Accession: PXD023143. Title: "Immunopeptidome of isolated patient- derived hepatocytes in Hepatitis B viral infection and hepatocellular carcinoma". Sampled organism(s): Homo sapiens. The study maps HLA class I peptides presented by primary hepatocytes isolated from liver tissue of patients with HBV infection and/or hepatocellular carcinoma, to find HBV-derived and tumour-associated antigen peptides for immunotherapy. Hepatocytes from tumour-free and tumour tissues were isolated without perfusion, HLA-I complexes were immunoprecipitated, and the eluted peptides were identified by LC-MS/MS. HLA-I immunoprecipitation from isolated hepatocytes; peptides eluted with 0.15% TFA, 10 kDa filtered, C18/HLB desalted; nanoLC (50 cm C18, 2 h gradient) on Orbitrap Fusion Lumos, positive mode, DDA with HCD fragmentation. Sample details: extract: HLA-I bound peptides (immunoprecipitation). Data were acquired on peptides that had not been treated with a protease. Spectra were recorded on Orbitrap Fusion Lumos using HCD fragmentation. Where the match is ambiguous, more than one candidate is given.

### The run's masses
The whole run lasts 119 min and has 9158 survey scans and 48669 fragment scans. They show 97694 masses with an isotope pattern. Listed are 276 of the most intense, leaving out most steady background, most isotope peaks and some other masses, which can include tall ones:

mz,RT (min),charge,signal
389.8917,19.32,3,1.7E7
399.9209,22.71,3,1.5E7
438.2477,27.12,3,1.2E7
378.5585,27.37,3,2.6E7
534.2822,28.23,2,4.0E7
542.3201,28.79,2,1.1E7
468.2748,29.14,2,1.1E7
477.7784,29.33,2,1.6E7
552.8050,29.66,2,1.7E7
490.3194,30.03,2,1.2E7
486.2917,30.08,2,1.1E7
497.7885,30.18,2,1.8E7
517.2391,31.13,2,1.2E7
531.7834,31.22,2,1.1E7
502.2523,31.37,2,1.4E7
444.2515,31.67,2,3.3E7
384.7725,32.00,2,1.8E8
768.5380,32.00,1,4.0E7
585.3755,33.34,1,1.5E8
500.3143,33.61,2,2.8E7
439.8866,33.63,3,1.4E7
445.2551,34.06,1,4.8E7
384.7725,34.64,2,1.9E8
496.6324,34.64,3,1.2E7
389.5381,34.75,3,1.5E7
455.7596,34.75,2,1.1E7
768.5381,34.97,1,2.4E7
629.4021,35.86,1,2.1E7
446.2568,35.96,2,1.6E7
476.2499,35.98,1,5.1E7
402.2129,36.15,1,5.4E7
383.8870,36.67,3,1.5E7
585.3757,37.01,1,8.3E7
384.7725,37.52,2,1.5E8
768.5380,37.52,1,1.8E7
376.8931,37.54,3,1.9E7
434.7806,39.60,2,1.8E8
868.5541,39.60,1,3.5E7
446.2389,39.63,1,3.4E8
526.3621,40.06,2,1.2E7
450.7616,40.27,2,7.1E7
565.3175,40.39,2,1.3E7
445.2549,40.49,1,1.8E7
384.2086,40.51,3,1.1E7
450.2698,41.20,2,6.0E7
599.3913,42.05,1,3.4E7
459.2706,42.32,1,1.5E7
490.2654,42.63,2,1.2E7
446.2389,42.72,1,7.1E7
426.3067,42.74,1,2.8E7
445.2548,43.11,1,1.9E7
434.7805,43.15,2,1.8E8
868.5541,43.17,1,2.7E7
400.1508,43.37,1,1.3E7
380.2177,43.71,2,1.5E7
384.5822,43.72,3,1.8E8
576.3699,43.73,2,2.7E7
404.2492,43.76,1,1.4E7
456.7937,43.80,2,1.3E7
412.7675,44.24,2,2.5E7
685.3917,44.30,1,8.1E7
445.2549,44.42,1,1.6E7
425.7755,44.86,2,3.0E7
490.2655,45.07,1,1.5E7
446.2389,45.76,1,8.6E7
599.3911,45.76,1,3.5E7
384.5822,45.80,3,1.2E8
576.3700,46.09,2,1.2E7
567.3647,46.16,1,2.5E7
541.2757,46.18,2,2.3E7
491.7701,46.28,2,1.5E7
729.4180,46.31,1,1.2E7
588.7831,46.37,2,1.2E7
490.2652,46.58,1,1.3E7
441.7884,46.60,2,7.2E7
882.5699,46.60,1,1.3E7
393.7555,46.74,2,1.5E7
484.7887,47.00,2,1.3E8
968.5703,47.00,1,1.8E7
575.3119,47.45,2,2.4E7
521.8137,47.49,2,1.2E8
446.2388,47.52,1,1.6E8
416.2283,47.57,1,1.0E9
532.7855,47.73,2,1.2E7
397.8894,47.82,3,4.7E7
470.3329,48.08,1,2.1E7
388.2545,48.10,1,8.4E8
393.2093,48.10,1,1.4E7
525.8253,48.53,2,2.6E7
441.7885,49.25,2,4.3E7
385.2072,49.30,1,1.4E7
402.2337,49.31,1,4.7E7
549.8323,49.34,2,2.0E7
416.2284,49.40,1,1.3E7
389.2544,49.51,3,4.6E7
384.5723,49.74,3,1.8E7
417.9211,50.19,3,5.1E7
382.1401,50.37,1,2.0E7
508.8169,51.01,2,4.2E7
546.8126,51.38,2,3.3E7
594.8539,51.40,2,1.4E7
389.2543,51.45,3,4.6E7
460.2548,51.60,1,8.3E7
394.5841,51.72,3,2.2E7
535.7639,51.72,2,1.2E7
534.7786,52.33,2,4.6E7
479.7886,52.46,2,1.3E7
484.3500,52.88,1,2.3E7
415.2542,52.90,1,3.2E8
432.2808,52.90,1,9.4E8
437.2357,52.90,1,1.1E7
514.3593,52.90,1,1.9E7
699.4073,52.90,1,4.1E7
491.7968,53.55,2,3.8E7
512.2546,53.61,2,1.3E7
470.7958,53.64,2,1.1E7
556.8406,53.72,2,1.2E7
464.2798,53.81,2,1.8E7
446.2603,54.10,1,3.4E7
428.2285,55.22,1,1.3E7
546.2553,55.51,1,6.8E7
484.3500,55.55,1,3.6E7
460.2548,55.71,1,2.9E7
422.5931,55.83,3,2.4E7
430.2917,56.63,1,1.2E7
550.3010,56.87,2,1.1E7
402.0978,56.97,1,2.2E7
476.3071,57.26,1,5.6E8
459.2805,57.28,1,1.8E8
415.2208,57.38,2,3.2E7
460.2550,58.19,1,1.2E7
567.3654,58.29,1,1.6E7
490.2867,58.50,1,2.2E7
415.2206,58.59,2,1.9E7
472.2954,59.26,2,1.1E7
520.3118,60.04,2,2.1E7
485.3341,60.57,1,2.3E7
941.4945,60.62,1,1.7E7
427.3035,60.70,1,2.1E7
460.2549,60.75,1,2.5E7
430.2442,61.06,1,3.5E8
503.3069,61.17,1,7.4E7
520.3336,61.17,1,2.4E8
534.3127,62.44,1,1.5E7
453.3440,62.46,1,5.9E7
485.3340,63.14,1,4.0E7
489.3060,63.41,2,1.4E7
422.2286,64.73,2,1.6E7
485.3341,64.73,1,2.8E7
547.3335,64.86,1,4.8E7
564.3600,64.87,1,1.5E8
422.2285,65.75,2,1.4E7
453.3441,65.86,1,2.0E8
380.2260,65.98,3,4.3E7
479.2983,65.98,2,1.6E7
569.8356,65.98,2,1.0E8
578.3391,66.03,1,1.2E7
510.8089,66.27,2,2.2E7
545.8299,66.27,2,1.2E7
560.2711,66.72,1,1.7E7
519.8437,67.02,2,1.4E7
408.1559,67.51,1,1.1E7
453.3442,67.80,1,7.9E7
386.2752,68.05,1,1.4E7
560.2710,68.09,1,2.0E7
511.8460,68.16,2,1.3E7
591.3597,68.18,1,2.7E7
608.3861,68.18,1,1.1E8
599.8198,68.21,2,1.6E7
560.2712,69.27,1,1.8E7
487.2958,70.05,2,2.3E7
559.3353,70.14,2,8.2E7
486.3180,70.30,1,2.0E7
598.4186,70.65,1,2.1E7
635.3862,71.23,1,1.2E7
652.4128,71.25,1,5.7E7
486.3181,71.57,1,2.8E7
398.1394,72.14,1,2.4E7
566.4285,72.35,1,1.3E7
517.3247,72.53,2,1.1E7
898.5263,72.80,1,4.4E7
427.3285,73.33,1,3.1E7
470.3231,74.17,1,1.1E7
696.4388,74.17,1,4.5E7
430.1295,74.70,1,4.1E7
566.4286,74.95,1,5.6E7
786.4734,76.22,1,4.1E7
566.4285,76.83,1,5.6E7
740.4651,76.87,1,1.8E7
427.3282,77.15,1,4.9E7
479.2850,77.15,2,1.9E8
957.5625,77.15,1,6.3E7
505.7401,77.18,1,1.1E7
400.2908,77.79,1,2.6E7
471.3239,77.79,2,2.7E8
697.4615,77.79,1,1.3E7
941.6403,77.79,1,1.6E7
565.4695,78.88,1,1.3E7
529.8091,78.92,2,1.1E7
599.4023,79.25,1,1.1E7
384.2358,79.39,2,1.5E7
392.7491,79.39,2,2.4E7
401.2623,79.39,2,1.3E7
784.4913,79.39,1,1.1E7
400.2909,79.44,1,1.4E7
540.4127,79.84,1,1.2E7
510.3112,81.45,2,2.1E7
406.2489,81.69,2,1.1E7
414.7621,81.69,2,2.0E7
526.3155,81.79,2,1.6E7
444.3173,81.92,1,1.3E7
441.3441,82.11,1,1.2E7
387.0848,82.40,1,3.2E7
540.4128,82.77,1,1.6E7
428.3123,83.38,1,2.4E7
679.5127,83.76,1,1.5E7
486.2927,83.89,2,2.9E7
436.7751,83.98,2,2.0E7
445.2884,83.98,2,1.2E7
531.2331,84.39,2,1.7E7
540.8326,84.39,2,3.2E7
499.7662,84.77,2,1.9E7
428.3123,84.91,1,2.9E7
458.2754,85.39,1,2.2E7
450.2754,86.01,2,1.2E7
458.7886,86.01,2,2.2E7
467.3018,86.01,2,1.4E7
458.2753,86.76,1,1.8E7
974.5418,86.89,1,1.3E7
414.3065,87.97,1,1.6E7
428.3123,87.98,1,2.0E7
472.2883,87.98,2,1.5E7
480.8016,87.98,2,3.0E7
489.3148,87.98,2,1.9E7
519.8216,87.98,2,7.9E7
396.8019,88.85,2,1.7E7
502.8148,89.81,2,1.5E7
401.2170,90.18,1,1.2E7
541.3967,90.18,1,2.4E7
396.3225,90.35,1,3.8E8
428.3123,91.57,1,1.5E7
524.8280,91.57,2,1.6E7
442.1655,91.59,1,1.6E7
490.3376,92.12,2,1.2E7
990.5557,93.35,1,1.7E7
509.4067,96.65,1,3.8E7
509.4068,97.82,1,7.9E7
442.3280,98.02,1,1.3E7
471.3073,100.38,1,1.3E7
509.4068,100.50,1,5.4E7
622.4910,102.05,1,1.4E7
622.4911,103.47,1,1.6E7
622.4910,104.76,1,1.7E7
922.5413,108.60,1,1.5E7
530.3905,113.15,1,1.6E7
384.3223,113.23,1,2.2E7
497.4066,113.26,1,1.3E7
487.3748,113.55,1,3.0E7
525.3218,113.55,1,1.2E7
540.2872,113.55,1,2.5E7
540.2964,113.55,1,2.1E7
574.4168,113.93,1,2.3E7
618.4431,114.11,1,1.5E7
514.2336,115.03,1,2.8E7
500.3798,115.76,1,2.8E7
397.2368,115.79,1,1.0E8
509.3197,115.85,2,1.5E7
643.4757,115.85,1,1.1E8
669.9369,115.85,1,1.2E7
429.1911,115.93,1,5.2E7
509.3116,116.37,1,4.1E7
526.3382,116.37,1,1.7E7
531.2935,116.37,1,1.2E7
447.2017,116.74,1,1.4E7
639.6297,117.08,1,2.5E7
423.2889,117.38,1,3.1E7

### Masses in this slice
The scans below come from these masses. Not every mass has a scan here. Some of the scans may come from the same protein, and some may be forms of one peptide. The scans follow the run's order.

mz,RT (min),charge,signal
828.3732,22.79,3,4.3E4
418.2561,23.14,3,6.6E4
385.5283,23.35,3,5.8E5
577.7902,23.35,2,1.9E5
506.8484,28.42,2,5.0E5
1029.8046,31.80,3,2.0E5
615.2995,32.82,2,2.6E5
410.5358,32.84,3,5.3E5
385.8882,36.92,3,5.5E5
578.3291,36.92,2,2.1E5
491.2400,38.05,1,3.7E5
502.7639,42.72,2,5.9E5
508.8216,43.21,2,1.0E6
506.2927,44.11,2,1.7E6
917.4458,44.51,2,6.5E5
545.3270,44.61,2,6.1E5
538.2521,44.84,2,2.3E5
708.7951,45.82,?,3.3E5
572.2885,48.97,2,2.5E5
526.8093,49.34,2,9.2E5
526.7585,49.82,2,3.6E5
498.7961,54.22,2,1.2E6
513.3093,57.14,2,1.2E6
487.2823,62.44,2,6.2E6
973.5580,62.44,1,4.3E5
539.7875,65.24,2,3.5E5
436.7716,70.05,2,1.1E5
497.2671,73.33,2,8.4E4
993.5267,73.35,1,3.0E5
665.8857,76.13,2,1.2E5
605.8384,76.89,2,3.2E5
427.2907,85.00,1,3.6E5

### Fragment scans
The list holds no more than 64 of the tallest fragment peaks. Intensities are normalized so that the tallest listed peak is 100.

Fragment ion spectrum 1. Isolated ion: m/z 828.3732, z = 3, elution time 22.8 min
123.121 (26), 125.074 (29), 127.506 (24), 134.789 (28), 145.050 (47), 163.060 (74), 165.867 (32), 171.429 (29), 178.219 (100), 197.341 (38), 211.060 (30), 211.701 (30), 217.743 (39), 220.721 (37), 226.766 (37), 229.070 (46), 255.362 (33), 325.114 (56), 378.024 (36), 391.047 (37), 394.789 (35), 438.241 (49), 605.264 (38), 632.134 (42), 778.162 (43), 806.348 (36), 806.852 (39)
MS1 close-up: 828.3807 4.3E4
Leading candidate: no peptide assigned

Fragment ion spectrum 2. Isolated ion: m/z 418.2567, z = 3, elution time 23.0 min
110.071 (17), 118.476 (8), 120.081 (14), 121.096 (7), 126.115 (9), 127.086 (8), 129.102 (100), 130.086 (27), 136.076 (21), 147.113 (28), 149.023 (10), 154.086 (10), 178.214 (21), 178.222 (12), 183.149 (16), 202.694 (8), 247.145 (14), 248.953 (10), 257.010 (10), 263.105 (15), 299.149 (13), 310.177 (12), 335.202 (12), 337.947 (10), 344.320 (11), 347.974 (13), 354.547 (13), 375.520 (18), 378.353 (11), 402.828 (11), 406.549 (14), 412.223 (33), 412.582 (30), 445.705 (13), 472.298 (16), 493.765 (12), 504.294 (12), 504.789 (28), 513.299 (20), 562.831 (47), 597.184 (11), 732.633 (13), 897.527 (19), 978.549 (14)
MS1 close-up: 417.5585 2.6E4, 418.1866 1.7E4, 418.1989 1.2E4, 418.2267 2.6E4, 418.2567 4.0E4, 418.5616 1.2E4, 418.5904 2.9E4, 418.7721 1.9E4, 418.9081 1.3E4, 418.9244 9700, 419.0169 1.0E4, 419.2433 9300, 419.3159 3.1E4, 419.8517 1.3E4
Leading candidate: KVQGKRFVYK
Reliability: 0.99
Assignments: F immonium at 120.081; y1-18 at 129.102; y1-17 at 130.086; Y immonium at 136.076; y1 at 147.113; y2 at 310.177; prec-17^3 at 412.582; b8^2 at 472.298; y8-17^2 at 504.789; y8^2 at 513.299; y9^2 at 562.831; y7 at 897.527

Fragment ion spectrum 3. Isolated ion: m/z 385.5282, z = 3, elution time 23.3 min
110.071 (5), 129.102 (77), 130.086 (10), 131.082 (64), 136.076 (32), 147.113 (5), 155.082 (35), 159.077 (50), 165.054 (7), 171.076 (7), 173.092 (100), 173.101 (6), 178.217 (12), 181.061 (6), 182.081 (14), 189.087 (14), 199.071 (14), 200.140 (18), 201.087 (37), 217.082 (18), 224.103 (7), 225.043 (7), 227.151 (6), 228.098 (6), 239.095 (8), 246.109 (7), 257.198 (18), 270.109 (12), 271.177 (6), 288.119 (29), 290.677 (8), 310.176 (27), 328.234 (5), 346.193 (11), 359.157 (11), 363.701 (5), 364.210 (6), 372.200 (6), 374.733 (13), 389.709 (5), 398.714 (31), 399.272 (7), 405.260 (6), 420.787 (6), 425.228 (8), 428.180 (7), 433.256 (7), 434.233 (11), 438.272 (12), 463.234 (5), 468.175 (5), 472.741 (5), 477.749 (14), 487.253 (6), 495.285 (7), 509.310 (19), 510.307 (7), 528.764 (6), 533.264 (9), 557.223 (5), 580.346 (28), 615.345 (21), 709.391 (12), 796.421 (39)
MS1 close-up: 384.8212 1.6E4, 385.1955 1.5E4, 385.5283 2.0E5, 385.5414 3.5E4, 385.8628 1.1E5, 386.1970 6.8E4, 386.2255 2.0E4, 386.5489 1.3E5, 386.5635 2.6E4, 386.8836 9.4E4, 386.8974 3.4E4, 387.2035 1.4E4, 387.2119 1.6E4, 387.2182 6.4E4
Leading candidate: AESASEAAKKY
Reliability: 0.99
Assignments: internal SA-28 at 131.082; Y immonium at 136.076; internal SA at 159.077; a2 at 173.092; y1 at 182.081; internal ES-28 at 189.087; internal ES-18 at 199.071; internal AK at 200.140; b2 at 201.087; internal ES at 217.082; internal SAS-18 at 228.098; internal SAS at 246.109; internal KK at 257.198; b3-18 at 270.109; internal AAK at 271.177; b3 at 288.119; y5^2 at 290.677; y2 at 310.176; internal AKK at 328.234; y6-18^2 at 346.193; b4 at 359.157; y7-18^2 at 389.709; y7^2 at 398.714; internal AAKK at 399.272; y8-18^2 at 425.228; b5-18 at 428.180; y8^2 at 434.233; y3 at 438.272; y9^2 at 477.749; b10^2 at 487.253; y4 at 509.310; y10-18^2 at 533.264; b6-18 at 557.223; y5 at 580.346; y6 at 709.391; y7 at 796.421

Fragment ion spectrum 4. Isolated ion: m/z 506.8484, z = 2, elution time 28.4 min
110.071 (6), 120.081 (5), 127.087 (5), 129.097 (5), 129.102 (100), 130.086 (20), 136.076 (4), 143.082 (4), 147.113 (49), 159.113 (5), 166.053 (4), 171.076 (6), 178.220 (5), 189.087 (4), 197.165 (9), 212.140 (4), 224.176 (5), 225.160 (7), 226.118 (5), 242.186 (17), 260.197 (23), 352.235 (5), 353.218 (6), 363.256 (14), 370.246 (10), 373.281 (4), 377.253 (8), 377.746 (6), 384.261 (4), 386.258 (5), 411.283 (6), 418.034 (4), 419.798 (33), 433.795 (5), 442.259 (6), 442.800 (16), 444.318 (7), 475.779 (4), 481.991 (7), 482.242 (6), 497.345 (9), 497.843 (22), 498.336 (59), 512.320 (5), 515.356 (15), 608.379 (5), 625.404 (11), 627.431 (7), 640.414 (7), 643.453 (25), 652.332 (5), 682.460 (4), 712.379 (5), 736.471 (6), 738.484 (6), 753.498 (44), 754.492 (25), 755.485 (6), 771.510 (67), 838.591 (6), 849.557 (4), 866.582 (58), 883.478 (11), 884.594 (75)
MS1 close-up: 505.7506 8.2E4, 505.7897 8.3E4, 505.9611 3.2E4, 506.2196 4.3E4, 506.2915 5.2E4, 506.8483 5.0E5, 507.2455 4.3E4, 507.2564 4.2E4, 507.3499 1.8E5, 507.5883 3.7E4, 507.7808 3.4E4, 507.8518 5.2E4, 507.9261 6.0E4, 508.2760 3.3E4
Leading candidate: KLQKAALLK
Reliability: 0.99
Assignments: y1-18 at 129.102; y1-17 at 130.086; internal AA at 143.082; y1 at 147.113; b2-18 at 224.176; b2-17 at 225.160; b2 at 242.186; y2 at 260.197; b3-18 at 352.235; b3-17 at 353.218; b3 at 370.246; y3 at 373.281; b7^2 at 377.253; y7-17^2 at 377.746; internal KAAL at 384.261; y7^2 at 386.258; b8^2 at 433.795; y8^2 at 442.800; y4 at 444.318; prec-18^2 at 497.843; b4 at 498.336; y5 at 515.356; b6 at 640.414; y6 at 643.453; b7-17 at 736.471; b7 at 753.498; y7 at 771.510; a8 at 838.591; b8-17 at 849.557; b8 at 866.582; y8 at 884.594

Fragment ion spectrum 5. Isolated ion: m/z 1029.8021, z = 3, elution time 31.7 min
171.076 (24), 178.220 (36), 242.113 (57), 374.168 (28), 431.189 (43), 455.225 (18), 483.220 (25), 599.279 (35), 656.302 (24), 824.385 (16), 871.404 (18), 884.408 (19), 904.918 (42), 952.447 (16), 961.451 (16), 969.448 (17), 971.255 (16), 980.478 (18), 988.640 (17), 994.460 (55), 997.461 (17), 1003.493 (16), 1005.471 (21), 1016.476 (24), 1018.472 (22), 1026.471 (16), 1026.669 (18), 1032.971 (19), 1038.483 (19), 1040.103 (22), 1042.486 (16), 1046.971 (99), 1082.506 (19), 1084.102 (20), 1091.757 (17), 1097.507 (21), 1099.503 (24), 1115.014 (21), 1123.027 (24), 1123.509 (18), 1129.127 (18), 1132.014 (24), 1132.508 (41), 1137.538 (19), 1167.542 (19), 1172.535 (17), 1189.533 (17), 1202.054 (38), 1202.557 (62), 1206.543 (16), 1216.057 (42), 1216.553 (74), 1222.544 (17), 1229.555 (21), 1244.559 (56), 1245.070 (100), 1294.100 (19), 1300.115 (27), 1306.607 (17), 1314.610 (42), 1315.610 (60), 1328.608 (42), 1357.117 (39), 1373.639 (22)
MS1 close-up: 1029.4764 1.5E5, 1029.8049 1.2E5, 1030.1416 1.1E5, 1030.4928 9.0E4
Leading candidate: no peptide assigned

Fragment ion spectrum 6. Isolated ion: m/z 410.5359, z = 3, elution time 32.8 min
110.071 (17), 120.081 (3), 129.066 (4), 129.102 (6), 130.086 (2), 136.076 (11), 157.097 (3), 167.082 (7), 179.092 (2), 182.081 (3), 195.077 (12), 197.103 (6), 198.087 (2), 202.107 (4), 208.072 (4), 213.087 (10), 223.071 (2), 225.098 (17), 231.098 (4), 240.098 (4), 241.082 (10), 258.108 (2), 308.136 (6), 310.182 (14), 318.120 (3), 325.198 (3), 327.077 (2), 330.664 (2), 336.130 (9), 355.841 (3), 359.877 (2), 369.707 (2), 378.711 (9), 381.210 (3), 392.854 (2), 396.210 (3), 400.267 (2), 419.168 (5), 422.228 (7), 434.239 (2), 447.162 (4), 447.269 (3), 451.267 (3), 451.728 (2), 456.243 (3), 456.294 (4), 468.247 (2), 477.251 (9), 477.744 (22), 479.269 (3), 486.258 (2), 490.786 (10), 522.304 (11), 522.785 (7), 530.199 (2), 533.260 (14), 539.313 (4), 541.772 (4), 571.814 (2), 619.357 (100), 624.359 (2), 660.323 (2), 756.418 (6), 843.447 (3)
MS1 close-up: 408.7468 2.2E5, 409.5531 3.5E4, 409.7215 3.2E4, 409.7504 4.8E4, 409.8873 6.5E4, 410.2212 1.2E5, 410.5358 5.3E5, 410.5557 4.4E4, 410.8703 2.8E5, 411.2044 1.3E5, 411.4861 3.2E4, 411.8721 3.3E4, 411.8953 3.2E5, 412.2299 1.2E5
Leading candidate: EEQSHPARLY
Reliability: 0.99
Assignments: H immonium at 110.071; Y immonium at 136.076; y1 at 182.081; internal SH-28 at 197.103; internal SH at 225.098; a2 at 231.098; internal EQ-18 at 240.098; b2-18 at 241.082; internal EQ at 258.108; y5^2 at 310.182; internal PAR at 325.198; y6^2 at 378.711; y7^2 at 422.228; y3-17 at 434.239; y3 at 451.267; y8-18^2 at 477.251; y8-17^2 at 477.744; y8^2 at 486.258; y4 at 522.304; y9-18^2 at 541.772; y5 at 619.357; y6 at 756.418; y7 at 843.447

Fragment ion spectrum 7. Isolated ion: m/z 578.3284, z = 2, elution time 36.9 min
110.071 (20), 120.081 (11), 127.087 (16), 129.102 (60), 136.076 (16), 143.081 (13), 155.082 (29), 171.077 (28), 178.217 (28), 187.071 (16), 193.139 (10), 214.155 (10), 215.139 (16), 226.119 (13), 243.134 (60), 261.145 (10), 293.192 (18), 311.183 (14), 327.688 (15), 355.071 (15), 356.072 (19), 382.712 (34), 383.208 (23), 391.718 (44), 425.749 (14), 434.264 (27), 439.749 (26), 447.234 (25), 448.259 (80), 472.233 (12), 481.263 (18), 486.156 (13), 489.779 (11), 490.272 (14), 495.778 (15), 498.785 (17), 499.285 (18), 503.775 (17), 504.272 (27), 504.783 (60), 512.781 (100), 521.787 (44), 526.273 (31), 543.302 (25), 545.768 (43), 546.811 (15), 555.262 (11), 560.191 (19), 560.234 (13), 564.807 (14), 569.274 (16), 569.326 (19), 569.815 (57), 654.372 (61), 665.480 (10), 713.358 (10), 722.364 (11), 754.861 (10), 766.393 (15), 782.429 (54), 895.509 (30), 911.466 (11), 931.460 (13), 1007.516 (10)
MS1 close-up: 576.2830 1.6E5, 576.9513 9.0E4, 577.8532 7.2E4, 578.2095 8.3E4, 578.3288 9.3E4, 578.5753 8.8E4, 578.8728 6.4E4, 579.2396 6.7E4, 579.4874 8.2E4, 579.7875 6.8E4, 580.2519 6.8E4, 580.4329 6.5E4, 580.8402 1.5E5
Leading candidate: GPRSQKQLEL
Reliability: 0.99
Assignments: a2 at 127.087; b2 at 155.082; y2-18 at 243.134; y2 at 261.145; b3 at 311.183; b6^2 at 327.688; b7-18^2 at 382.712; b7-17^2 at 383.208; b7^2 at 391.718; b8-17^2 at 439.749; b8^2 at 448.259; internal KQLE at 499.285; b9-18^2 at 503.775; b9-17^2 at 504.272; b9^2 at 512.781; b5 at 526.273; prec-18^2 at 569.326; prec-17^2 at 569.815; b6 at 654.372; b7 at 782.429; b8 at 895.509

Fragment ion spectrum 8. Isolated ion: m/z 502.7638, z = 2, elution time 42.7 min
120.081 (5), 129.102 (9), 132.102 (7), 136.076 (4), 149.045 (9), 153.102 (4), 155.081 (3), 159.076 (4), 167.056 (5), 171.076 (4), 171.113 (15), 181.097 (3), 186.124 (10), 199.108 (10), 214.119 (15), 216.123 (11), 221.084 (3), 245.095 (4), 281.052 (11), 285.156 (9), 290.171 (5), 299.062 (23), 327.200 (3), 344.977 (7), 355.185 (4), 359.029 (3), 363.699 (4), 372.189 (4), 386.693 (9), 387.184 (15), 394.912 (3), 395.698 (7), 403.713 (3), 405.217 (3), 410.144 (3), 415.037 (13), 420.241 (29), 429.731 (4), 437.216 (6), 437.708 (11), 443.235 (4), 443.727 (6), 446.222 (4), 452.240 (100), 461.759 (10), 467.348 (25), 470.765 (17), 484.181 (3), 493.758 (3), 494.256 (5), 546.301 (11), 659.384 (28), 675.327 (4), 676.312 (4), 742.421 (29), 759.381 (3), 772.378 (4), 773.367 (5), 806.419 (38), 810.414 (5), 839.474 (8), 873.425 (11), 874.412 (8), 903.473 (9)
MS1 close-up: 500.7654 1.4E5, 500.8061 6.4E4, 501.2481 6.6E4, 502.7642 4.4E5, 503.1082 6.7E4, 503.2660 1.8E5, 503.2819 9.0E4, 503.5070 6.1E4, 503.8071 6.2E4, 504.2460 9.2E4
Leading candidate: TPM(ox)LRSGNL
Reliability: 0.99
Assignments: y1 at 132.102; a2 at 171.113; b2-18 at 181.097; b2 at 199.108; internal PM(ox) at 245.095; y3-18 at 285.156; y4-18 at 372.189; y7^2 at 403.713; y8-64^2 at 420.241; b8^2 at 437.216; y8-18^2 at 443.235; y8-17^2 at 443.727; y8^2 at 452.240; prec-64^2 at 470.765; prec-18^2 at 493.758; prec-17^2 at 494.256; y5 at 546.301; y6 at 659.384; y7-64 at 742.421; b7 at 759.381; y7 at 806.419; y8-64 at 839.474; b8 at 873.425; y8 at 903.473

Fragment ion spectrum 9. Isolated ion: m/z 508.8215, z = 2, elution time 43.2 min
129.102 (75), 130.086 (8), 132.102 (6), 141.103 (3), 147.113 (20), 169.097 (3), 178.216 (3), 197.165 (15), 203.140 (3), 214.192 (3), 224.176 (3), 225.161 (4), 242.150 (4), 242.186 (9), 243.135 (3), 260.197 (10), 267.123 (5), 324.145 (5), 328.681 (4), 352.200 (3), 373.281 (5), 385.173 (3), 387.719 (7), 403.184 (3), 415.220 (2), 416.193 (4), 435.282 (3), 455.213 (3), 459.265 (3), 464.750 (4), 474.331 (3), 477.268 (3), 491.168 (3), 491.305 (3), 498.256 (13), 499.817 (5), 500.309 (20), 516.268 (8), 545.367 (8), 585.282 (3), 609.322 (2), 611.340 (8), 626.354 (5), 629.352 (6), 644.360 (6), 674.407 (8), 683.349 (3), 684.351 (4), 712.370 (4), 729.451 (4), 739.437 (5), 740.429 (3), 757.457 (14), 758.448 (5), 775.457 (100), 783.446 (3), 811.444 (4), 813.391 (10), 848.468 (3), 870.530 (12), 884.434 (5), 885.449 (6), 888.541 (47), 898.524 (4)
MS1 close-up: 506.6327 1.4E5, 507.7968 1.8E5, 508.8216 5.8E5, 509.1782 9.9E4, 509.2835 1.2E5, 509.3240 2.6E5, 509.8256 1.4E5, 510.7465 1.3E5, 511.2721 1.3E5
Leading candidate: KITDSVLLK
Reliability: 0.99
Assignments: y1-18 at 129.102; y1-17 at 130.086; y1 at 147.113; a2 at 214.192; b2-18 at 224.176; b2-17 at 225.161; b2 at 242.186; y2 at 260.197; y3 at 373.281; internal TDSV at 403.184; internal DSVL at 415.220; prec-18^2 at 499.817; prec-17^2 at 500.309; b6-18 at 626.354; b6 at 644.360; y6 at 674.407; b7-18 at 739.437; y7 at 775.457; b8 at 870.530; y8 at 888.541

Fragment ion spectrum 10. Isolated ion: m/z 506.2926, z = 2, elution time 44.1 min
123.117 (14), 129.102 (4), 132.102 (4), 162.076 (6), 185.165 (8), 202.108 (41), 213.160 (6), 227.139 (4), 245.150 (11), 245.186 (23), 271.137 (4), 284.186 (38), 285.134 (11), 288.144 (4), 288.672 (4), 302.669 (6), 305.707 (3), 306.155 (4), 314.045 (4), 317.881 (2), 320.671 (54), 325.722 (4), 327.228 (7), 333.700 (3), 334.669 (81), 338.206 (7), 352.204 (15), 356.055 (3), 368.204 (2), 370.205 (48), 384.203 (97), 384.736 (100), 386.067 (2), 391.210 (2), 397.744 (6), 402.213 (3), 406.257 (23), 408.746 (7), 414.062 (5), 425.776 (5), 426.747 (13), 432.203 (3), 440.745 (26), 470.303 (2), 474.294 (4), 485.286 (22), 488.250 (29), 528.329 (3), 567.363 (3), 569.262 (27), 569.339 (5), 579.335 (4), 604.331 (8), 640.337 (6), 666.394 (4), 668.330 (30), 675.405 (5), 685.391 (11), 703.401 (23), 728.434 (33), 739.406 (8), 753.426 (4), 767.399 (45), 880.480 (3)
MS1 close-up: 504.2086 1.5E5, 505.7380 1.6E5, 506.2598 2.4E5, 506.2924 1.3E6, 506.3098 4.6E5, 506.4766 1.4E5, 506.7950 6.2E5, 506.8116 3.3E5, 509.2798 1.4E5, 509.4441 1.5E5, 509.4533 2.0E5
Leading candidate: GAM(ox)RHVVIL
Reliability: 0.99
Assignments: y1 at 132.102; y2 at 245.186; b5^2 at 285.134; b6^2 at 334.669; b4-64 at 368.204; b7^2 at 384.203; b4 at 432.203; b8^2 at 440.745; prec-64^2 at 474.294; b5 at 569.262; b6-64 at 604.331; a6 at 640.337; b6 at 668.330; b7-64 at 703.401; a7 at 739.406; b7 at 767.399; b8 at 880.480

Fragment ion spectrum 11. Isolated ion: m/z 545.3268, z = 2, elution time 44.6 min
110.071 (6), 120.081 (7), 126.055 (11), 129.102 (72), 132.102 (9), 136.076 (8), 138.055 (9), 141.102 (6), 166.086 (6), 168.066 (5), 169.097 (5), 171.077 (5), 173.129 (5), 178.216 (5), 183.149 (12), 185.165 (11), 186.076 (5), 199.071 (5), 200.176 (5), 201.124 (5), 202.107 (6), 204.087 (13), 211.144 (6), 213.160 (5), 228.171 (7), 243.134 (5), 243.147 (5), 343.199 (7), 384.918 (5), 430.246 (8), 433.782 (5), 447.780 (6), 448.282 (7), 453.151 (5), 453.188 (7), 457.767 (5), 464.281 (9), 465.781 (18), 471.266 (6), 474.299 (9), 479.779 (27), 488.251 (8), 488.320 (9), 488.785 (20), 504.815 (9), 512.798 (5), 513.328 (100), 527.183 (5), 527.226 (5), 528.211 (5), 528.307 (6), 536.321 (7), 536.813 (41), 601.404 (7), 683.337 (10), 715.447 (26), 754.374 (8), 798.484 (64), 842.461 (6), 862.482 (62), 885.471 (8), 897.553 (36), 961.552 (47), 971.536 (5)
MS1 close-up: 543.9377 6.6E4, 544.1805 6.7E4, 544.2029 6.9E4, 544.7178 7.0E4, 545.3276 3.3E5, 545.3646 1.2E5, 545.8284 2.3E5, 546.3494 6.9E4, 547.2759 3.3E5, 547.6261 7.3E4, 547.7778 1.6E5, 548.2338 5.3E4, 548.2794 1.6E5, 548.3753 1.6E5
Leading candidate: KVM(ox)NIRTVL
Reliability: 0.99
Assignments: y1 at 132.102; a2 at 200.176; b2-17 at 211.144; y2-18 at 213.160; b2 at 228.171; b7^2 at 430.246; b8-17^2 at 471.266; b8^2 at 479.779; y4 at 488.320; prec-64^2 at 513.328; prec-18^2 at 536.321; prec-17^2 at 536.813; y5 at 601.404; y6 at 715.447; y7-64 at 798.484; b7-17 at 842.461; y7 at 862.482; y8-64 at 897.553; y8 at 961.552

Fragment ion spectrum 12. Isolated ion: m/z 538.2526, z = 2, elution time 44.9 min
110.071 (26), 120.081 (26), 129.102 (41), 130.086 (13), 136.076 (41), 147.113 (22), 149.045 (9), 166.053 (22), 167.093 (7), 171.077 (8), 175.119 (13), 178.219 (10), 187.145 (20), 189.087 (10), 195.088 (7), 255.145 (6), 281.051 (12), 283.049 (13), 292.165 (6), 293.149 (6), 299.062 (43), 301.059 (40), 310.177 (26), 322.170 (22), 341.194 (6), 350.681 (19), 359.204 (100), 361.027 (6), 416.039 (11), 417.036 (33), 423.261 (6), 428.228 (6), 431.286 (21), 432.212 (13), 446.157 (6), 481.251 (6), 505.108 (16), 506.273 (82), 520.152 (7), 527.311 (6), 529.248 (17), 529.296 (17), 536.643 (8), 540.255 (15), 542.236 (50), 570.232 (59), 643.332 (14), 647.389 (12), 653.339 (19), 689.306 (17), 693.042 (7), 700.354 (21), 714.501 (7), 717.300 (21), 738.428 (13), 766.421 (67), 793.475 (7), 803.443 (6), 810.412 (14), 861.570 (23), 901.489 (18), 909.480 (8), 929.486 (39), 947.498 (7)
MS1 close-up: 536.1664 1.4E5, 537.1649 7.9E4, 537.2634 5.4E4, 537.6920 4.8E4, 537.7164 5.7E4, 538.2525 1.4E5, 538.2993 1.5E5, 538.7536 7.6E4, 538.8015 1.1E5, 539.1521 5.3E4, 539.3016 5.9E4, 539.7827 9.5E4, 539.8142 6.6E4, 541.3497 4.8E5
Leading candidate: (pyro)-QTYGHFPSR
Reliability: 0.98
Assignments: H immonium at 110.071; F immonium at 120.081; Y immonium at 136.076; y1 at 175.119; y5^2 at 322.170; y3-18 at 341.194; y6^2 at 350.681; y3 at 359.204; y7^2 at 432.212; y4 at 506.273; prec-18^2 at 529.248; a5 at 542.236; b5 at 570.232; y5 at 643.332; a6 at 689.306; y6 at 700.354; b6 at 717.300

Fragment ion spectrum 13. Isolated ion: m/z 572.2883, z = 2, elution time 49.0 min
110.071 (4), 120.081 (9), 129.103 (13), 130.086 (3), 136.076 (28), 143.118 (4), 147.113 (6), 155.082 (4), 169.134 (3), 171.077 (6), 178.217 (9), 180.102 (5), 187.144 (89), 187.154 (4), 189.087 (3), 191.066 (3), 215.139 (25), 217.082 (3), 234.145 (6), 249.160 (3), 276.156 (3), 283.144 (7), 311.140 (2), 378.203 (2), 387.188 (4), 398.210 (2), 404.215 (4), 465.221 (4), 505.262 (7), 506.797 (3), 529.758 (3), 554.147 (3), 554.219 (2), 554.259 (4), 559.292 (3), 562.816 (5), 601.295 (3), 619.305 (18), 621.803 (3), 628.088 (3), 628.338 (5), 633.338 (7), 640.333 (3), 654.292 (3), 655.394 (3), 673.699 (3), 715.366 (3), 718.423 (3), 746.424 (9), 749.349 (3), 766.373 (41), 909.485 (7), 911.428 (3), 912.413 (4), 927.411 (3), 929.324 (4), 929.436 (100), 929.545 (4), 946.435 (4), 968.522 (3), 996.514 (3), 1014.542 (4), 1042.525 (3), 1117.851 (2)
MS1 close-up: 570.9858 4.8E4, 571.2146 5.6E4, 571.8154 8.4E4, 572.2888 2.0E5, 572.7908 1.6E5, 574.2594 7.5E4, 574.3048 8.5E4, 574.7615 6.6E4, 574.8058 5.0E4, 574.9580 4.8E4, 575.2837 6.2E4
Leading candidate: TLYFNTQEK
Reliability: 0.99
Assignments: F immonium at 120.081; y1-18 at 129.103; y1-17 at 130.086; Y immonium at 136.076; y1 at 147.113; a2 at 187.144; b2 at 215.139; y2 at 276.156; internal YF-28 at 283.144; internal YF at 311.140; b3 at 378.203; y3-17 at 387.188; y3 at 404.215; y7^2 at 465.221; y4 at 505.262; y5-18 at 601.295; y5 at 619.305; y6-17 at 749.349; y6 at 766.373; y7-18 at 911.428; y7-17 at 912.413; y7 at 929.436; y8 at 1042.525

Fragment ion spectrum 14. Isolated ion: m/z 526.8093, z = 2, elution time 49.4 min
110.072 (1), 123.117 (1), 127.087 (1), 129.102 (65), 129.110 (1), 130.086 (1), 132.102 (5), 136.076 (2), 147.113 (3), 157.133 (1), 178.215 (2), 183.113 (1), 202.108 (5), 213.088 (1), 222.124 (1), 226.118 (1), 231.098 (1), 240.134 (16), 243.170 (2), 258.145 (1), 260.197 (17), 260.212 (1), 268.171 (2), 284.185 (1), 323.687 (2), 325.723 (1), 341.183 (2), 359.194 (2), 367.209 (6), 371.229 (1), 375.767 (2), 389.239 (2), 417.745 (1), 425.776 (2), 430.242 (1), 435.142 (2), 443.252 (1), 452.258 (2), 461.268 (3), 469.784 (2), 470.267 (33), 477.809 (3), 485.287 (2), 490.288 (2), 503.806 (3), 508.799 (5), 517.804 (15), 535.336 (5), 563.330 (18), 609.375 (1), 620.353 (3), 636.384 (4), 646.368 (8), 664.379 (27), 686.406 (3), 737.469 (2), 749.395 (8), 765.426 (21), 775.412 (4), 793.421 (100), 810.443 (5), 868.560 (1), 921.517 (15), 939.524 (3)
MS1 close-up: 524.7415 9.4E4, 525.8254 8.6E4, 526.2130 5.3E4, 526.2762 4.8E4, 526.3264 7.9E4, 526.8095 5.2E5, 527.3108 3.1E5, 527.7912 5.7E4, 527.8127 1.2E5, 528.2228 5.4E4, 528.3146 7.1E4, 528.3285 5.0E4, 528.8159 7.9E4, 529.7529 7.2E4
Leading candidate: (pyro)-QVRPVTEKL
Reliability: 0.99
Assignments: y1 at 132.102; a2 at 183.113; internal TE-18 at 213.088; internal TE at 231.098; internal EK-18 at 240.134; y2-17 at 243.170; internal EK at 258.145; y2 at 260.197; b6-18^2 at 323.687; internal TEK-18 at 341.183; internal TEK at 359.194; b3 at 367.209; y3-18 at 371.229; y3 at 389.239; b8-18^2 at 452.258; y4 at 490.288; prec-18^2 at 517.804; a5 at 535.336; b5 at 563.330; a6 at 636.384; b6-18 at 646.368; b6 at 664.379; y6 at 686.406; a7 at 765.426; b7-18 at 775.412; b7 at 793.421; b8 at 921.517

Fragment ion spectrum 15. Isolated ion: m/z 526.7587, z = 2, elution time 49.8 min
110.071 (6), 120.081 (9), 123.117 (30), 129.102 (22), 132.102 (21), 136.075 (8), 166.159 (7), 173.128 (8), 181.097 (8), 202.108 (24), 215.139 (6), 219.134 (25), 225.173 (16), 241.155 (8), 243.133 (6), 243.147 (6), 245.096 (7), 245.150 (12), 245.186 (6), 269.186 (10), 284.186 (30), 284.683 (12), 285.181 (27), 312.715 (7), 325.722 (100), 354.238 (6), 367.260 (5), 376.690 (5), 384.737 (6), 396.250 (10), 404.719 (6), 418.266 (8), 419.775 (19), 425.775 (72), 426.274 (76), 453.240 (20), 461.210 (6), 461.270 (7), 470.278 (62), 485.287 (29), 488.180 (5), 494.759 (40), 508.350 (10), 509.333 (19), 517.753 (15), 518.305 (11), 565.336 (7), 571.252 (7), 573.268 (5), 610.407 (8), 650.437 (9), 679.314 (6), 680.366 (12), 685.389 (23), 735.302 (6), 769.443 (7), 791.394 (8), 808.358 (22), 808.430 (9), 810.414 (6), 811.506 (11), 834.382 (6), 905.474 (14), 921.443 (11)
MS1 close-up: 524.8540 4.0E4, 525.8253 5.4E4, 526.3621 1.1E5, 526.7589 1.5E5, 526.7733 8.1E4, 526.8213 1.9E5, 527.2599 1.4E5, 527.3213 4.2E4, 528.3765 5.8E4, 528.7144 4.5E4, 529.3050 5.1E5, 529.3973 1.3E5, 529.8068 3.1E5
Leading candidate: M(ox)PQDFKASL
Reliability: 0.99
Assignments: F immonium at 120.081; y1 at 132.102; b2-64 at 181.097; y2 at 219.134; b2 at 245.096; y4 at 418.266; y8^2 at 453.240; b8^2 at 461.210; b4 at 488.180; prec-64^2 at 494.759; prec-18^2 at 517.753; y5 at 565.336; b5-64 at 571.252; y6 at 680.366; y7-17 at 791.394; b7 at 834.382; y8 at 905.474

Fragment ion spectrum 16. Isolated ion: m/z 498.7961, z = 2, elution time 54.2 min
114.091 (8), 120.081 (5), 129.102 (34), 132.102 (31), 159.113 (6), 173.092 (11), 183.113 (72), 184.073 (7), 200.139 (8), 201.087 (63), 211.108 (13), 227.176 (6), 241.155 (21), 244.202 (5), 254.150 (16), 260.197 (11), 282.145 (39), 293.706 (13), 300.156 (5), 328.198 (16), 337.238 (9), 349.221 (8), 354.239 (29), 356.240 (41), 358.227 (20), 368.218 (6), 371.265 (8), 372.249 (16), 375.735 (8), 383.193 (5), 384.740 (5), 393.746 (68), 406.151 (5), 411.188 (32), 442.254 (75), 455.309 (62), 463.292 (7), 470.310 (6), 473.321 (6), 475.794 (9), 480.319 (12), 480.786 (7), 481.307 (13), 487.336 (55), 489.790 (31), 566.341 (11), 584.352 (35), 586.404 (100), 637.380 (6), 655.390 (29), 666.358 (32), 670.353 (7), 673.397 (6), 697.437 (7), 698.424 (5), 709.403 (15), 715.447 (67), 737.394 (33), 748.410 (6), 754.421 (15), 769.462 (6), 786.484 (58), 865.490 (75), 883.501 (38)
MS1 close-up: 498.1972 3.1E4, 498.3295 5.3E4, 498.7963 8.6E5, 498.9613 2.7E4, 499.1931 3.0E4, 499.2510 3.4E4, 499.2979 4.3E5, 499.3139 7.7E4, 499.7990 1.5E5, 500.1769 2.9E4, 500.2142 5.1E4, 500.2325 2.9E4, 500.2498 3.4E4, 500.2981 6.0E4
Leading candidate: (pyro)-QVAEVRAKL
Reliability: 0.99
Assignments: y1-18 at 114.091; y1 at 132.102; internal AE-28 at 173.092; a2 at 183.113; internal AK at 200.139; internal AE at 201.087; b2 at 211.108; a3 at 254.150; y2 at 260.197; b3 at 282.145; y5^2 at 293.706; internal VAE at 300.156; y6-18^2 at 349.221; internal RAK at 356.240; y6^2 at 358.227; a4 at 383.193; y7-18^2 at 384.740; y7^2 at 393.746; b4 at 411.188; internal VRAK at 455.309; y4-17 at 470.310; y4 at 487.336; prec-18^2 at 489.790; y5 at 586.404; b6 at 666.358; y6-18 at 697.437; y6-17 at 698.424; a7 at 709.403; y6 at 715.447; b7 at 737.394; y7-17 at 769.462; y7 at 786.484; b8 at 865.490

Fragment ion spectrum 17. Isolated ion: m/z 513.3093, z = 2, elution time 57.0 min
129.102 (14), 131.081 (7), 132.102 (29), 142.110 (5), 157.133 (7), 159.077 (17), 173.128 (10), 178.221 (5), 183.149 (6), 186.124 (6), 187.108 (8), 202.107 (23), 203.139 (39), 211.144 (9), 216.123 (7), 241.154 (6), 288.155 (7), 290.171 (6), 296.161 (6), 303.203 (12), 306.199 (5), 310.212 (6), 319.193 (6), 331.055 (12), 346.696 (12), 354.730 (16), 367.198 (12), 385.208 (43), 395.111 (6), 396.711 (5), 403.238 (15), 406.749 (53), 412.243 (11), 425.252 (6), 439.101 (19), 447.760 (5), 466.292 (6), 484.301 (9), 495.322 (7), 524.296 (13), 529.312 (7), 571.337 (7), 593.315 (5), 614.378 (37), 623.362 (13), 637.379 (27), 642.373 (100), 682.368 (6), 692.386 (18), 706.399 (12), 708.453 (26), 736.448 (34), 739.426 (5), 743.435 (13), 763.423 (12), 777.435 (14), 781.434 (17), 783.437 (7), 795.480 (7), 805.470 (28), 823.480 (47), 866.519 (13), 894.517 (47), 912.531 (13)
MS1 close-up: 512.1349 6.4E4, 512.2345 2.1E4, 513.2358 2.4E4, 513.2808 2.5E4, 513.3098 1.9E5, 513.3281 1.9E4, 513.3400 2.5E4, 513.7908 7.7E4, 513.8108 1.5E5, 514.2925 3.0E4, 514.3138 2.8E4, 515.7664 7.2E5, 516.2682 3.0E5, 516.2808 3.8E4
Leading candidate: IPRGVNVSAL
Reliability: 0.99
Assignments: y1 at 132.102; a2 at 183.149; y2 at 203.139; b2 at 211.144; y3 at 290.171; b6^2 at 319.193; b8-18^2 at 403.238; b8^2 at 412.243; b9^2 at 447.760; internal PRGVN at 524.296; internal PRGVNV at 623.362; b6 at 637.379; a7 at 708.453; b7 at 736.448; a8 at 795.480; b8-18 at 805.470; b8 at 823.480; a9 at 866.519; b9 at 894.517; y9 at 912.531

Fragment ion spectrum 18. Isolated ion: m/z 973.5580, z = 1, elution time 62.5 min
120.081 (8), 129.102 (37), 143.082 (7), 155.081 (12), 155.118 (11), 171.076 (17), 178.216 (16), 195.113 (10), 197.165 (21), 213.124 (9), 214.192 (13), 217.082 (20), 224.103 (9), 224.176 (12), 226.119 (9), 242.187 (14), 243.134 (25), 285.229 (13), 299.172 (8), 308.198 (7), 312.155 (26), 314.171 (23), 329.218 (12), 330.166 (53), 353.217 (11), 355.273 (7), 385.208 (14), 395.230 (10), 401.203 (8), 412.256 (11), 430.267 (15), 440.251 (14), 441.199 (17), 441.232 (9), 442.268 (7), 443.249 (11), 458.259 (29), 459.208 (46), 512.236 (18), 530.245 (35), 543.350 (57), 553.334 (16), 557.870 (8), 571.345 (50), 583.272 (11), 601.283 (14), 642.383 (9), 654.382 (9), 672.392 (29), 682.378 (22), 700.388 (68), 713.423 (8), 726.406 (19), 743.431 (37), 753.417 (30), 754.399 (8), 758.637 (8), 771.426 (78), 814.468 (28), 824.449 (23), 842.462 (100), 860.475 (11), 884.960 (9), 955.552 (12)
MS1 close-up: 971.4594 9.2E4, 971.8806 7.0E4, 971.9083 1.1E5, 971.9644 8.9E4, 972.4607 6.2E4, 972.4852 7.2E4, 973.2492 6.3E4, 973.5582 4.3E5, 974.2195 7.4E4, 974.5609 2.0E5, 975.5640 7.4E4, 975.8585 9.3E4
Leading candidate: KLSELEAAL
Reliability: 0.99
Assignments: a2 at 214.192; b2 at 242.187; internal LSE-18 at 312.155; internal LEA at 314.171; b3 at 329.218; internal LSE at 330.166; y4-18 at 385.208; a4 at 430.267; b4-18 at 440.251; b4-17 at 441.232; internal LSEL at 443.249; b4 at 458.259; internal SELE at 459.208; a5 at 543.350; b5-18 at 553.334; b5 at 571.345; a6 at 672.392; b6-18 at 682.378; b6 at 700.388; a7 at 743.431; b7-18 at 753.417; b7-17 at 754.399; b7 at 771.426; a8 at 814.468; b8-18 at 824.449; b8 at 842.462; prec-18 at 955.552

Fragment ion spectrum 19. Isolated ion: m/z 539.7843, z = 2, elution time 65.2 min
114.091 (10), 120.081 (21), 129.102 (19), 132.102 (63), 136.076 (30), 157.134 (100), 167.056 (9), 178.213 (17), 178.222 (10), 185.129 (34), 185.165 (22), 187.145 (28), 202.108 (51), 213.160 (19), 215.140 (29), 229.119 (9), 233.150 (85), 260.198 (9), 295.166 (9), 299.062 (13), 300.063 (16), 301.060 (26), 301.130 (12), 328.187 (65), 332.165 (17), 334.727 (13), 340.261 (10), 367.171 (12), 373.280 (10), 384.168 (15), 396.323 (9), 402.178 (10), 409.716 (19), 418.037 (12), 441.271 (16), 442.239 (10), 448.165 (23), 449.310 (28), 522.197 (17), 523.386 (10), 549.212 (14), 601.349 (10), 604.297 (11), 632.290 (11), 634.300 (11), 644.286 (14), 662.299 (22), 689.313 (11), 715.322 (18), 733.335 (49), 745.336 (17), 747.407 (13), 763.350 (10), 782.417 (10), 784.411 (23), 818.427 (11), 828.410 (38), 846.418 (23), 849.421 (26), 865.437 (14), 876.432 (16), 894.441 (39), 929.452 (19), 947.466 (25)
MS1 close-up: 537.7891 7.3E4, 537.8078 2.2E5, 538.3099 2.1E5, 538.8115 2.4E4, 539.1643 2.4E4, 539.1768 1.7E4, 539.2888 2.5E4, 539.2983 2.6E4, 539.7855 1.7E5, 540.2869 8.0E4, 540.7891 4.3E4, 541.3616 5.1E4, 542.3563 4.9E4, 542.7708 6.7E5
Leading candidate: ALM(ox)YHTITL
Reliability: 0.99
Assignments: y1-18 at 114.091; y1 at 132.102; Y immonium at 136.076; a2 at 157.134; b2 at 185.129; y2-18 at 215.140; y2 at 233.150; internal YH at 301.130; b3 at 332.165; b6^2 at 367.171; internal YHT-18 at 384.168; internal YHT at 402.178; internal M(ox)YH at 448.165; internal M(ox)YHT at 549.212; a5 at 604.297; b5 at 632.290; b6-18 at 715.322; b6 at 733.335; y6 at 747.407; b7-64 at 782.417; a7 at 818.427; b7-18 at 828.410; b7 at 846.418; y7-18 at 876.432; y7 at 894.441; b8-18 at 929.452; b8 at 947.466

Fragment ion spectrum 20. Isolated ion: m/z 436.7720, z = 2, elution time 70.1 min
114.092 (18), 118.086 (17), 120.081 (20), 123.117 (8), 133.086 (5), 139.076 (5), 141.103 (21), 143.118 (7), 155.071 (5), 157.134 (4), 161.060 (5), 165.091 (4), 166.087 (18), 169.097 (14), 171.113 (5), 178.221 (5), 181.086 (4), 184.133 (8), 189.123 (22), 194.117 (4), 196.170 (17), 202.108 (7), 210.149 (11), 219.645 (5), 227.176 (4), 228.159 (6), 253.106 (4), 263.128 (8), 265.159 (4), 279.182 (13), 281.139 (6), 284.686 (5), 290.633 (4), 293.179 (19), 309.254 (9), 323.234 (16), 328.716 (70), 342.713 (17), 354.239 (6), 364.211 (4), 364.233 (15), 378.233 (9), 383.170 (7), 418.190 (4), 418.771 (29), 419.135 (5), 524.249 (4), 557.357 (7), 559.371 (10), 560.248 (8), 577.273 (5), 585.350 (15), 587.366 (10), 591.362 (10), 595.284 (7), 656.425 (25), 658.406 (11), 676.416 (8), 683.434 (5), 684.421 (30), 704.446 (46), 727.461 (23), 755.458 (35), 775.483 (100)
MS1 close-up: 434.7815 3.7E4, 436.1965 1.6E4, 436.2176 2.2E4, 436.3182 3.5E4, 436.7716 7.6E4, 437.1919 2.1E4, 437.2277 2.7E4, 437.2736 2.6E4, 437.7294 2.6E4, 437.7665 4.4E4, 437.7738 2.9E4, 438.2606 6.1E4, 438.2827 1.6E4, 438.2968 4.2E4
Leading candidate: PALRFVAV
Reliability: 0.99
Assignments: y1 at 118.086; F immonium at 120.081; a2 at 141.103; b2 at 169.097; y2-18 at 171.113; y2 at 189.123; b4^2 at 219.645; b5^2 at 293.179; b6^2 at 342.713; b7^2 at 378.233; a5 at 557.357; b5 at 585.350; y5 at 591.362; a6 at 656.425; b6 at 684.421; y6 at 704.446; a7 at 727.461; b7 at 755.458; y7 at 775.483

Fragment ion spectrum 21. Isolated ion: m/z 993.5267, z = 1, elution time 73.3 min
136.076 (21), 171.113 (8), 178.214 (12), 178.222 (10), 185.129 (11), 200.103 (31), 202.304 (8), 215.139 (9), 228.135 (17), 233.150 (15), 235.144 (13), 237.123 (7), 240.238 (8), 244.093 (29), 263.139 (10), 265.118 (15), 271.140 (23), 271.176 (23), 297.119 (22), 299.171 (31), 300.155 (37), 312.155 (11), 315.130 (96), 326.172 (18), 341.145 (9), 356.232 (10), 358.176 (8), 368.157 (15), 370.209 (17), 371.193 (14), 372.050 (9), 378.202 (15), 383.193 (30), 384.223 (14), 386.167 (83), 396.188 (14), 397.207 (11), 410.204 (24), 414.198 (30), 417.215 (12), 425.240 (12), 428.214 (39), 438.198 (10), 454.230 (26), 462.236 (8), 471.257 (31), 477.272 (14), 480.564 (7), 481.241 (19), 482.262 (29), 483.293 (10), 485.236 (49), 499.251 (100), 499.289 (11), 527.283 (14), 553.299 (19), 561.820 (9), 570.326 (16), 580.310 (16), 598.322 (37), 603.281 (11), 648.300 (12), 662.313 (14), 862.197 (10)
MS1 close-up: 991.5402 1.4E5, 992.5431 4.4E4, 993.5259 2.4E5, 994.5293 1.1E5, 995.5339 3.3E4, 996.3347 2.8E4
Leading candidate: ALDAGAVYTL
Reliability: 0.99
Assignments: Y immonium at 136.076; b2 at 185.129; internal AGA at 200.103; y2-18 at 215.139; internal GAV at 228.135; y2 at 233.150; internal DAG at 244.093; internal AGAV at 299.171; b3 at 300.155; internal DAGA at 315.130; b4 at 371.193; y3-18 at 378.202; b5-18 at 410.204; b5 at 428.214; a6 at 471.257; y4-18 at 477.272; b6-18 at 481.241; b6 at 499.251; a7 at 570.326; b7-18 at 580.310; b7 at 598.322

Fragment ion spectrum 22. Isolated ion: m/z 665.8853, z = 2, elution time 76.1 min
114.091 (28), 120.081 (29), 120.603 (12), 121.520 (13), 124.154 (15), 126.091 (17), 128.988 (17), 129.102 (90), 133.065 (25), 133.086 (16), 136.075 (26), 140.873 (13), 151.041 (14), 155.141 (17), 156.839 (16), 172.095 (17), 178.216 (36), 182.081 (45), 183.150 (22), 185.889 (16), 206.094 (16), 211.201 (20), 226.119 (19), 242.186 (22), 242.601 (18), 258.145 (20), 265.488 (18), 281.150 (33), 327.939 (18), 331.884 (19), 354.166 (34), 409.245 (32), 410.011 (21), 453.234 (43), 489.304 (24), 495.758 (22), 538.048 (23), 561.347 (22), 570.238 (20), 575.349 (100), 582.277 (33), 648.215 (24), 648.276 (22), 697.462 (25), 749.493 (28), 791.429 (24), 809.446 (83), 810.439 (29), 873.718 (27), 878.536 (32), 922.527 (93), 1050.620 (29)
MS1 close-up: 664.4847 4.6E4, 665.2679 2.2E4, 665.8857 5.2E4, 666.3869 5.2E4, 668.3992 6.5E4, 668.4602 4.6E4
Leading candidate: (pyro)-QEIVEKVIKVY
Reliability: 0.99
Assignments: Y immonium at 136.075; y1 at 182.081; internal IK at 242.186; internal EK at 258.145; y2 at 281.150; b3 at 354.166; y3 at 409.245; b4 at 453.234; y8^2 at 489.304; b10^2 at 575.349; b5 at 582.277; y6 at 749.493; b7-18 at 791.429; b7 at 809.446; y7 at 878.536; b8 at 922.527; b9 at 1050.620

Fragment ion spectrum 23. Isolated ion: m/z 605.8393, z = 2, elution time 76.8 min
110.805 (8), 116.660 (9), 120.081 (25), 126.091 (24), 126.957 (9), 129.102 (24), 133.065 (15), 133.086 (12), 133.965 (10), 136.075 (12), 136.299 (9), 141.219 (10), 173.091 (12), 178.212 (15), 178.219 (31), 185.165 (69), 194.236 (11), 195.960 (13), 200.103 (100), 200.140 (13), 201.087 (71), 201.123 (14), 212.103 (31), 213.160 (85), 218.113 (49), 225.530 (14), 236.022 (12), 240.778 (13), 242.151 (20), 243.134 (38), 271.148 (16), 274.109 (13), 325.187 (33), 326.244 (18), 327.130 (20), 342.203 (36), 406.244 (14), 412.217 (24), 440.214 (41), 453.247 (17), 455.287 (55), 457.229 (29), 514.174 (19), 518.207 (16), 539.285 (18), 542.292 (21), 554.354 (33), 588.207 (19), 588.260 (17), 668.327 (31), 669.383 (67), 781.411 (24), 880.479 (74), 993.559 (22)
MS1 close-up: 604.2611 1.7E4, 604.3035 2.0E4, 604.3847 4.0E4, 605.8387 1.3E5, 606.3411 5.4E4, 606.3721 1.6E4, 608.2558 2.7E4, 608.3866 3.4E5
Leading candidate: LVLEVDPNIQA
Reliability: 0.99
Assignments: a2 at 185.165; y2-18 at 200.103; y2-17 at 201.087; b2 at 213.160; y2 at 218.113; internal PNI at 325.187; b3 at 326.244; internal DPN at 327.130; internal VLE at 342.203; internal DPNI at 440.214; internal PNIQ at 453.247; b4 at 455.287; internal LEVD at 457.229; y5 at 542.292; b5 at 554.354; b6 at 669.383; b8 at 880.479; b9 at 993.559

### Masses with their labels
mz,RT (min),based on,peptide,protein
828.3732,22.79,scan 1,unknown,-
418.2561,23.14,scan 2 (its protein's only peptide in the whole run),KVQGKRFVYK,GABPA (rests on one peptide)
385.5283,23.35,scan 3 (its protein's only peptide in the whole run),AESASEAAKKY,BCAP31 (rests on one peptide)
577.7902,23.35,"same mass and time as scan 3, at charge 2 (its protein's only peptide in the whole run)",AESASEAAKKY,BCAP31 (rests on one peptide)
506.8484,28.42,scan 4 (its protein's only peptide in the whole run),KLQKAALLK,RPL14 (rests on one peptide)
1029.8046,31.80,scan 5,unknown,-
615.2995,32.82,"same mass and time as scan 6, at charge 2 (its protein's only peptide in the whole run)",EEQSHPARLY,NPRL2 (rests on one peptide)
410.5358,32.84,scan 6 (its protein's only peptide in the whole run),EEQSHPARLY,NPRL2 (rests on one peptide)
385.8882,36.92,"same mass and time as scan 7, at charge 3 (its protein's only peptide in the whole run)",GPRSQKQLEL,NSMCE3 (rests on one peptide)
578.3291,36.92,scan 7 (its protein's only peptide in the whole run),GPRSQKQLEL,NSMCE3 (rests on one peptide)
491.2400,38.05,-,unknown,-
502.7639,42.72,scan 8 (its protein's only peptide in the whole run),TPM(ox)LRSGNL,ITGB4 (rests on one peptide)
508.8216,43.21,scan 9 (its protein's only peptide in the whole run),KITDSVLLK,HFM1 (rests on one peptide)
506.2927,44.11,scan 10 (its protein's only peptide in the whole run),GAM(ox)RHVVIL,GIMAP5 (rests on one peptide)
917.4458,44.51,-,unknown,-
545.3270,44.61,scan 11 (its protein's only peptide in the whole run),KVM(ox)NIRTVL,MAN1A1 (rests on one peptide)
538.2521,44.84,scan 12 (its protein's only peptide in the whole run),(pyro)-QTYGHFPSR,NR5A2 (rests on one peptide)
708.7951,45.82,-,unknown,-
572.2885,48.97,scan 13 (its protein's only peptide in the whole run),TLYFNTQEK,PIGB (rests on one peptide)
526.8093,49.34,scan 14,(pyro)-QVRPVTEKL,ATP6V1A
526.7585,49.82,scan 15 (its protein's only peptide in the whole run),M(ox)PQDFKASL,SLCO2B1 (rests on one peptide)
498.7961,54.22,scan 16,(pyro)-QVAEVRAKL,APOE
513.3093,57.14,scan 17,IPRGVNVSAL,ATP6V1A
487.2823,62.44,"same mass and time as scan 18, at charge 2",KLSELEAAL,KRT8 (or a close relative)
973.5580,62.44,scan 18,KLSELEAAL,KRT8 (or a close relative)
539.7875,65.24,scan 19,ALM(ox)YHTITL,CTBP1
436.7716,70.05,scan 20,PALRFVAV,ACP5
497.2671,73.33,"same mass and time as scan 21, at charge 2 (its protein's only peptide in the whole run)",ALDAGAVYTL,ALDH1L1 (rests on one peptide)
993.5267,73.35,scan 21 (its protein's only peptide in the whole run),ALDAGAVYTL,ALDH1L1 (rests on one peptide)
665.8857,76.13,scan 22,(pyro)-QEIVEKVIKVY,N4BP1
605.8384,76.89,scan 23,LVLEVDPNIQA,KRT8 (or a close relative)
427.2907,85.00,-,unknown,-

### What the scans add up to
- Scans 14 and 17: 2 peptides of V-type proton ATPase catalytic subunit A (ATP6V1A, P38606). These scans cover residues 118-127 and 213-221 of its 617 residues.
- Scans 18 and 23: 2 peptides of Keratin, type II cytoskeletal 8 (KRT8, P05787). These scans cover residues 76-86 and 352-360 of its 483 residues.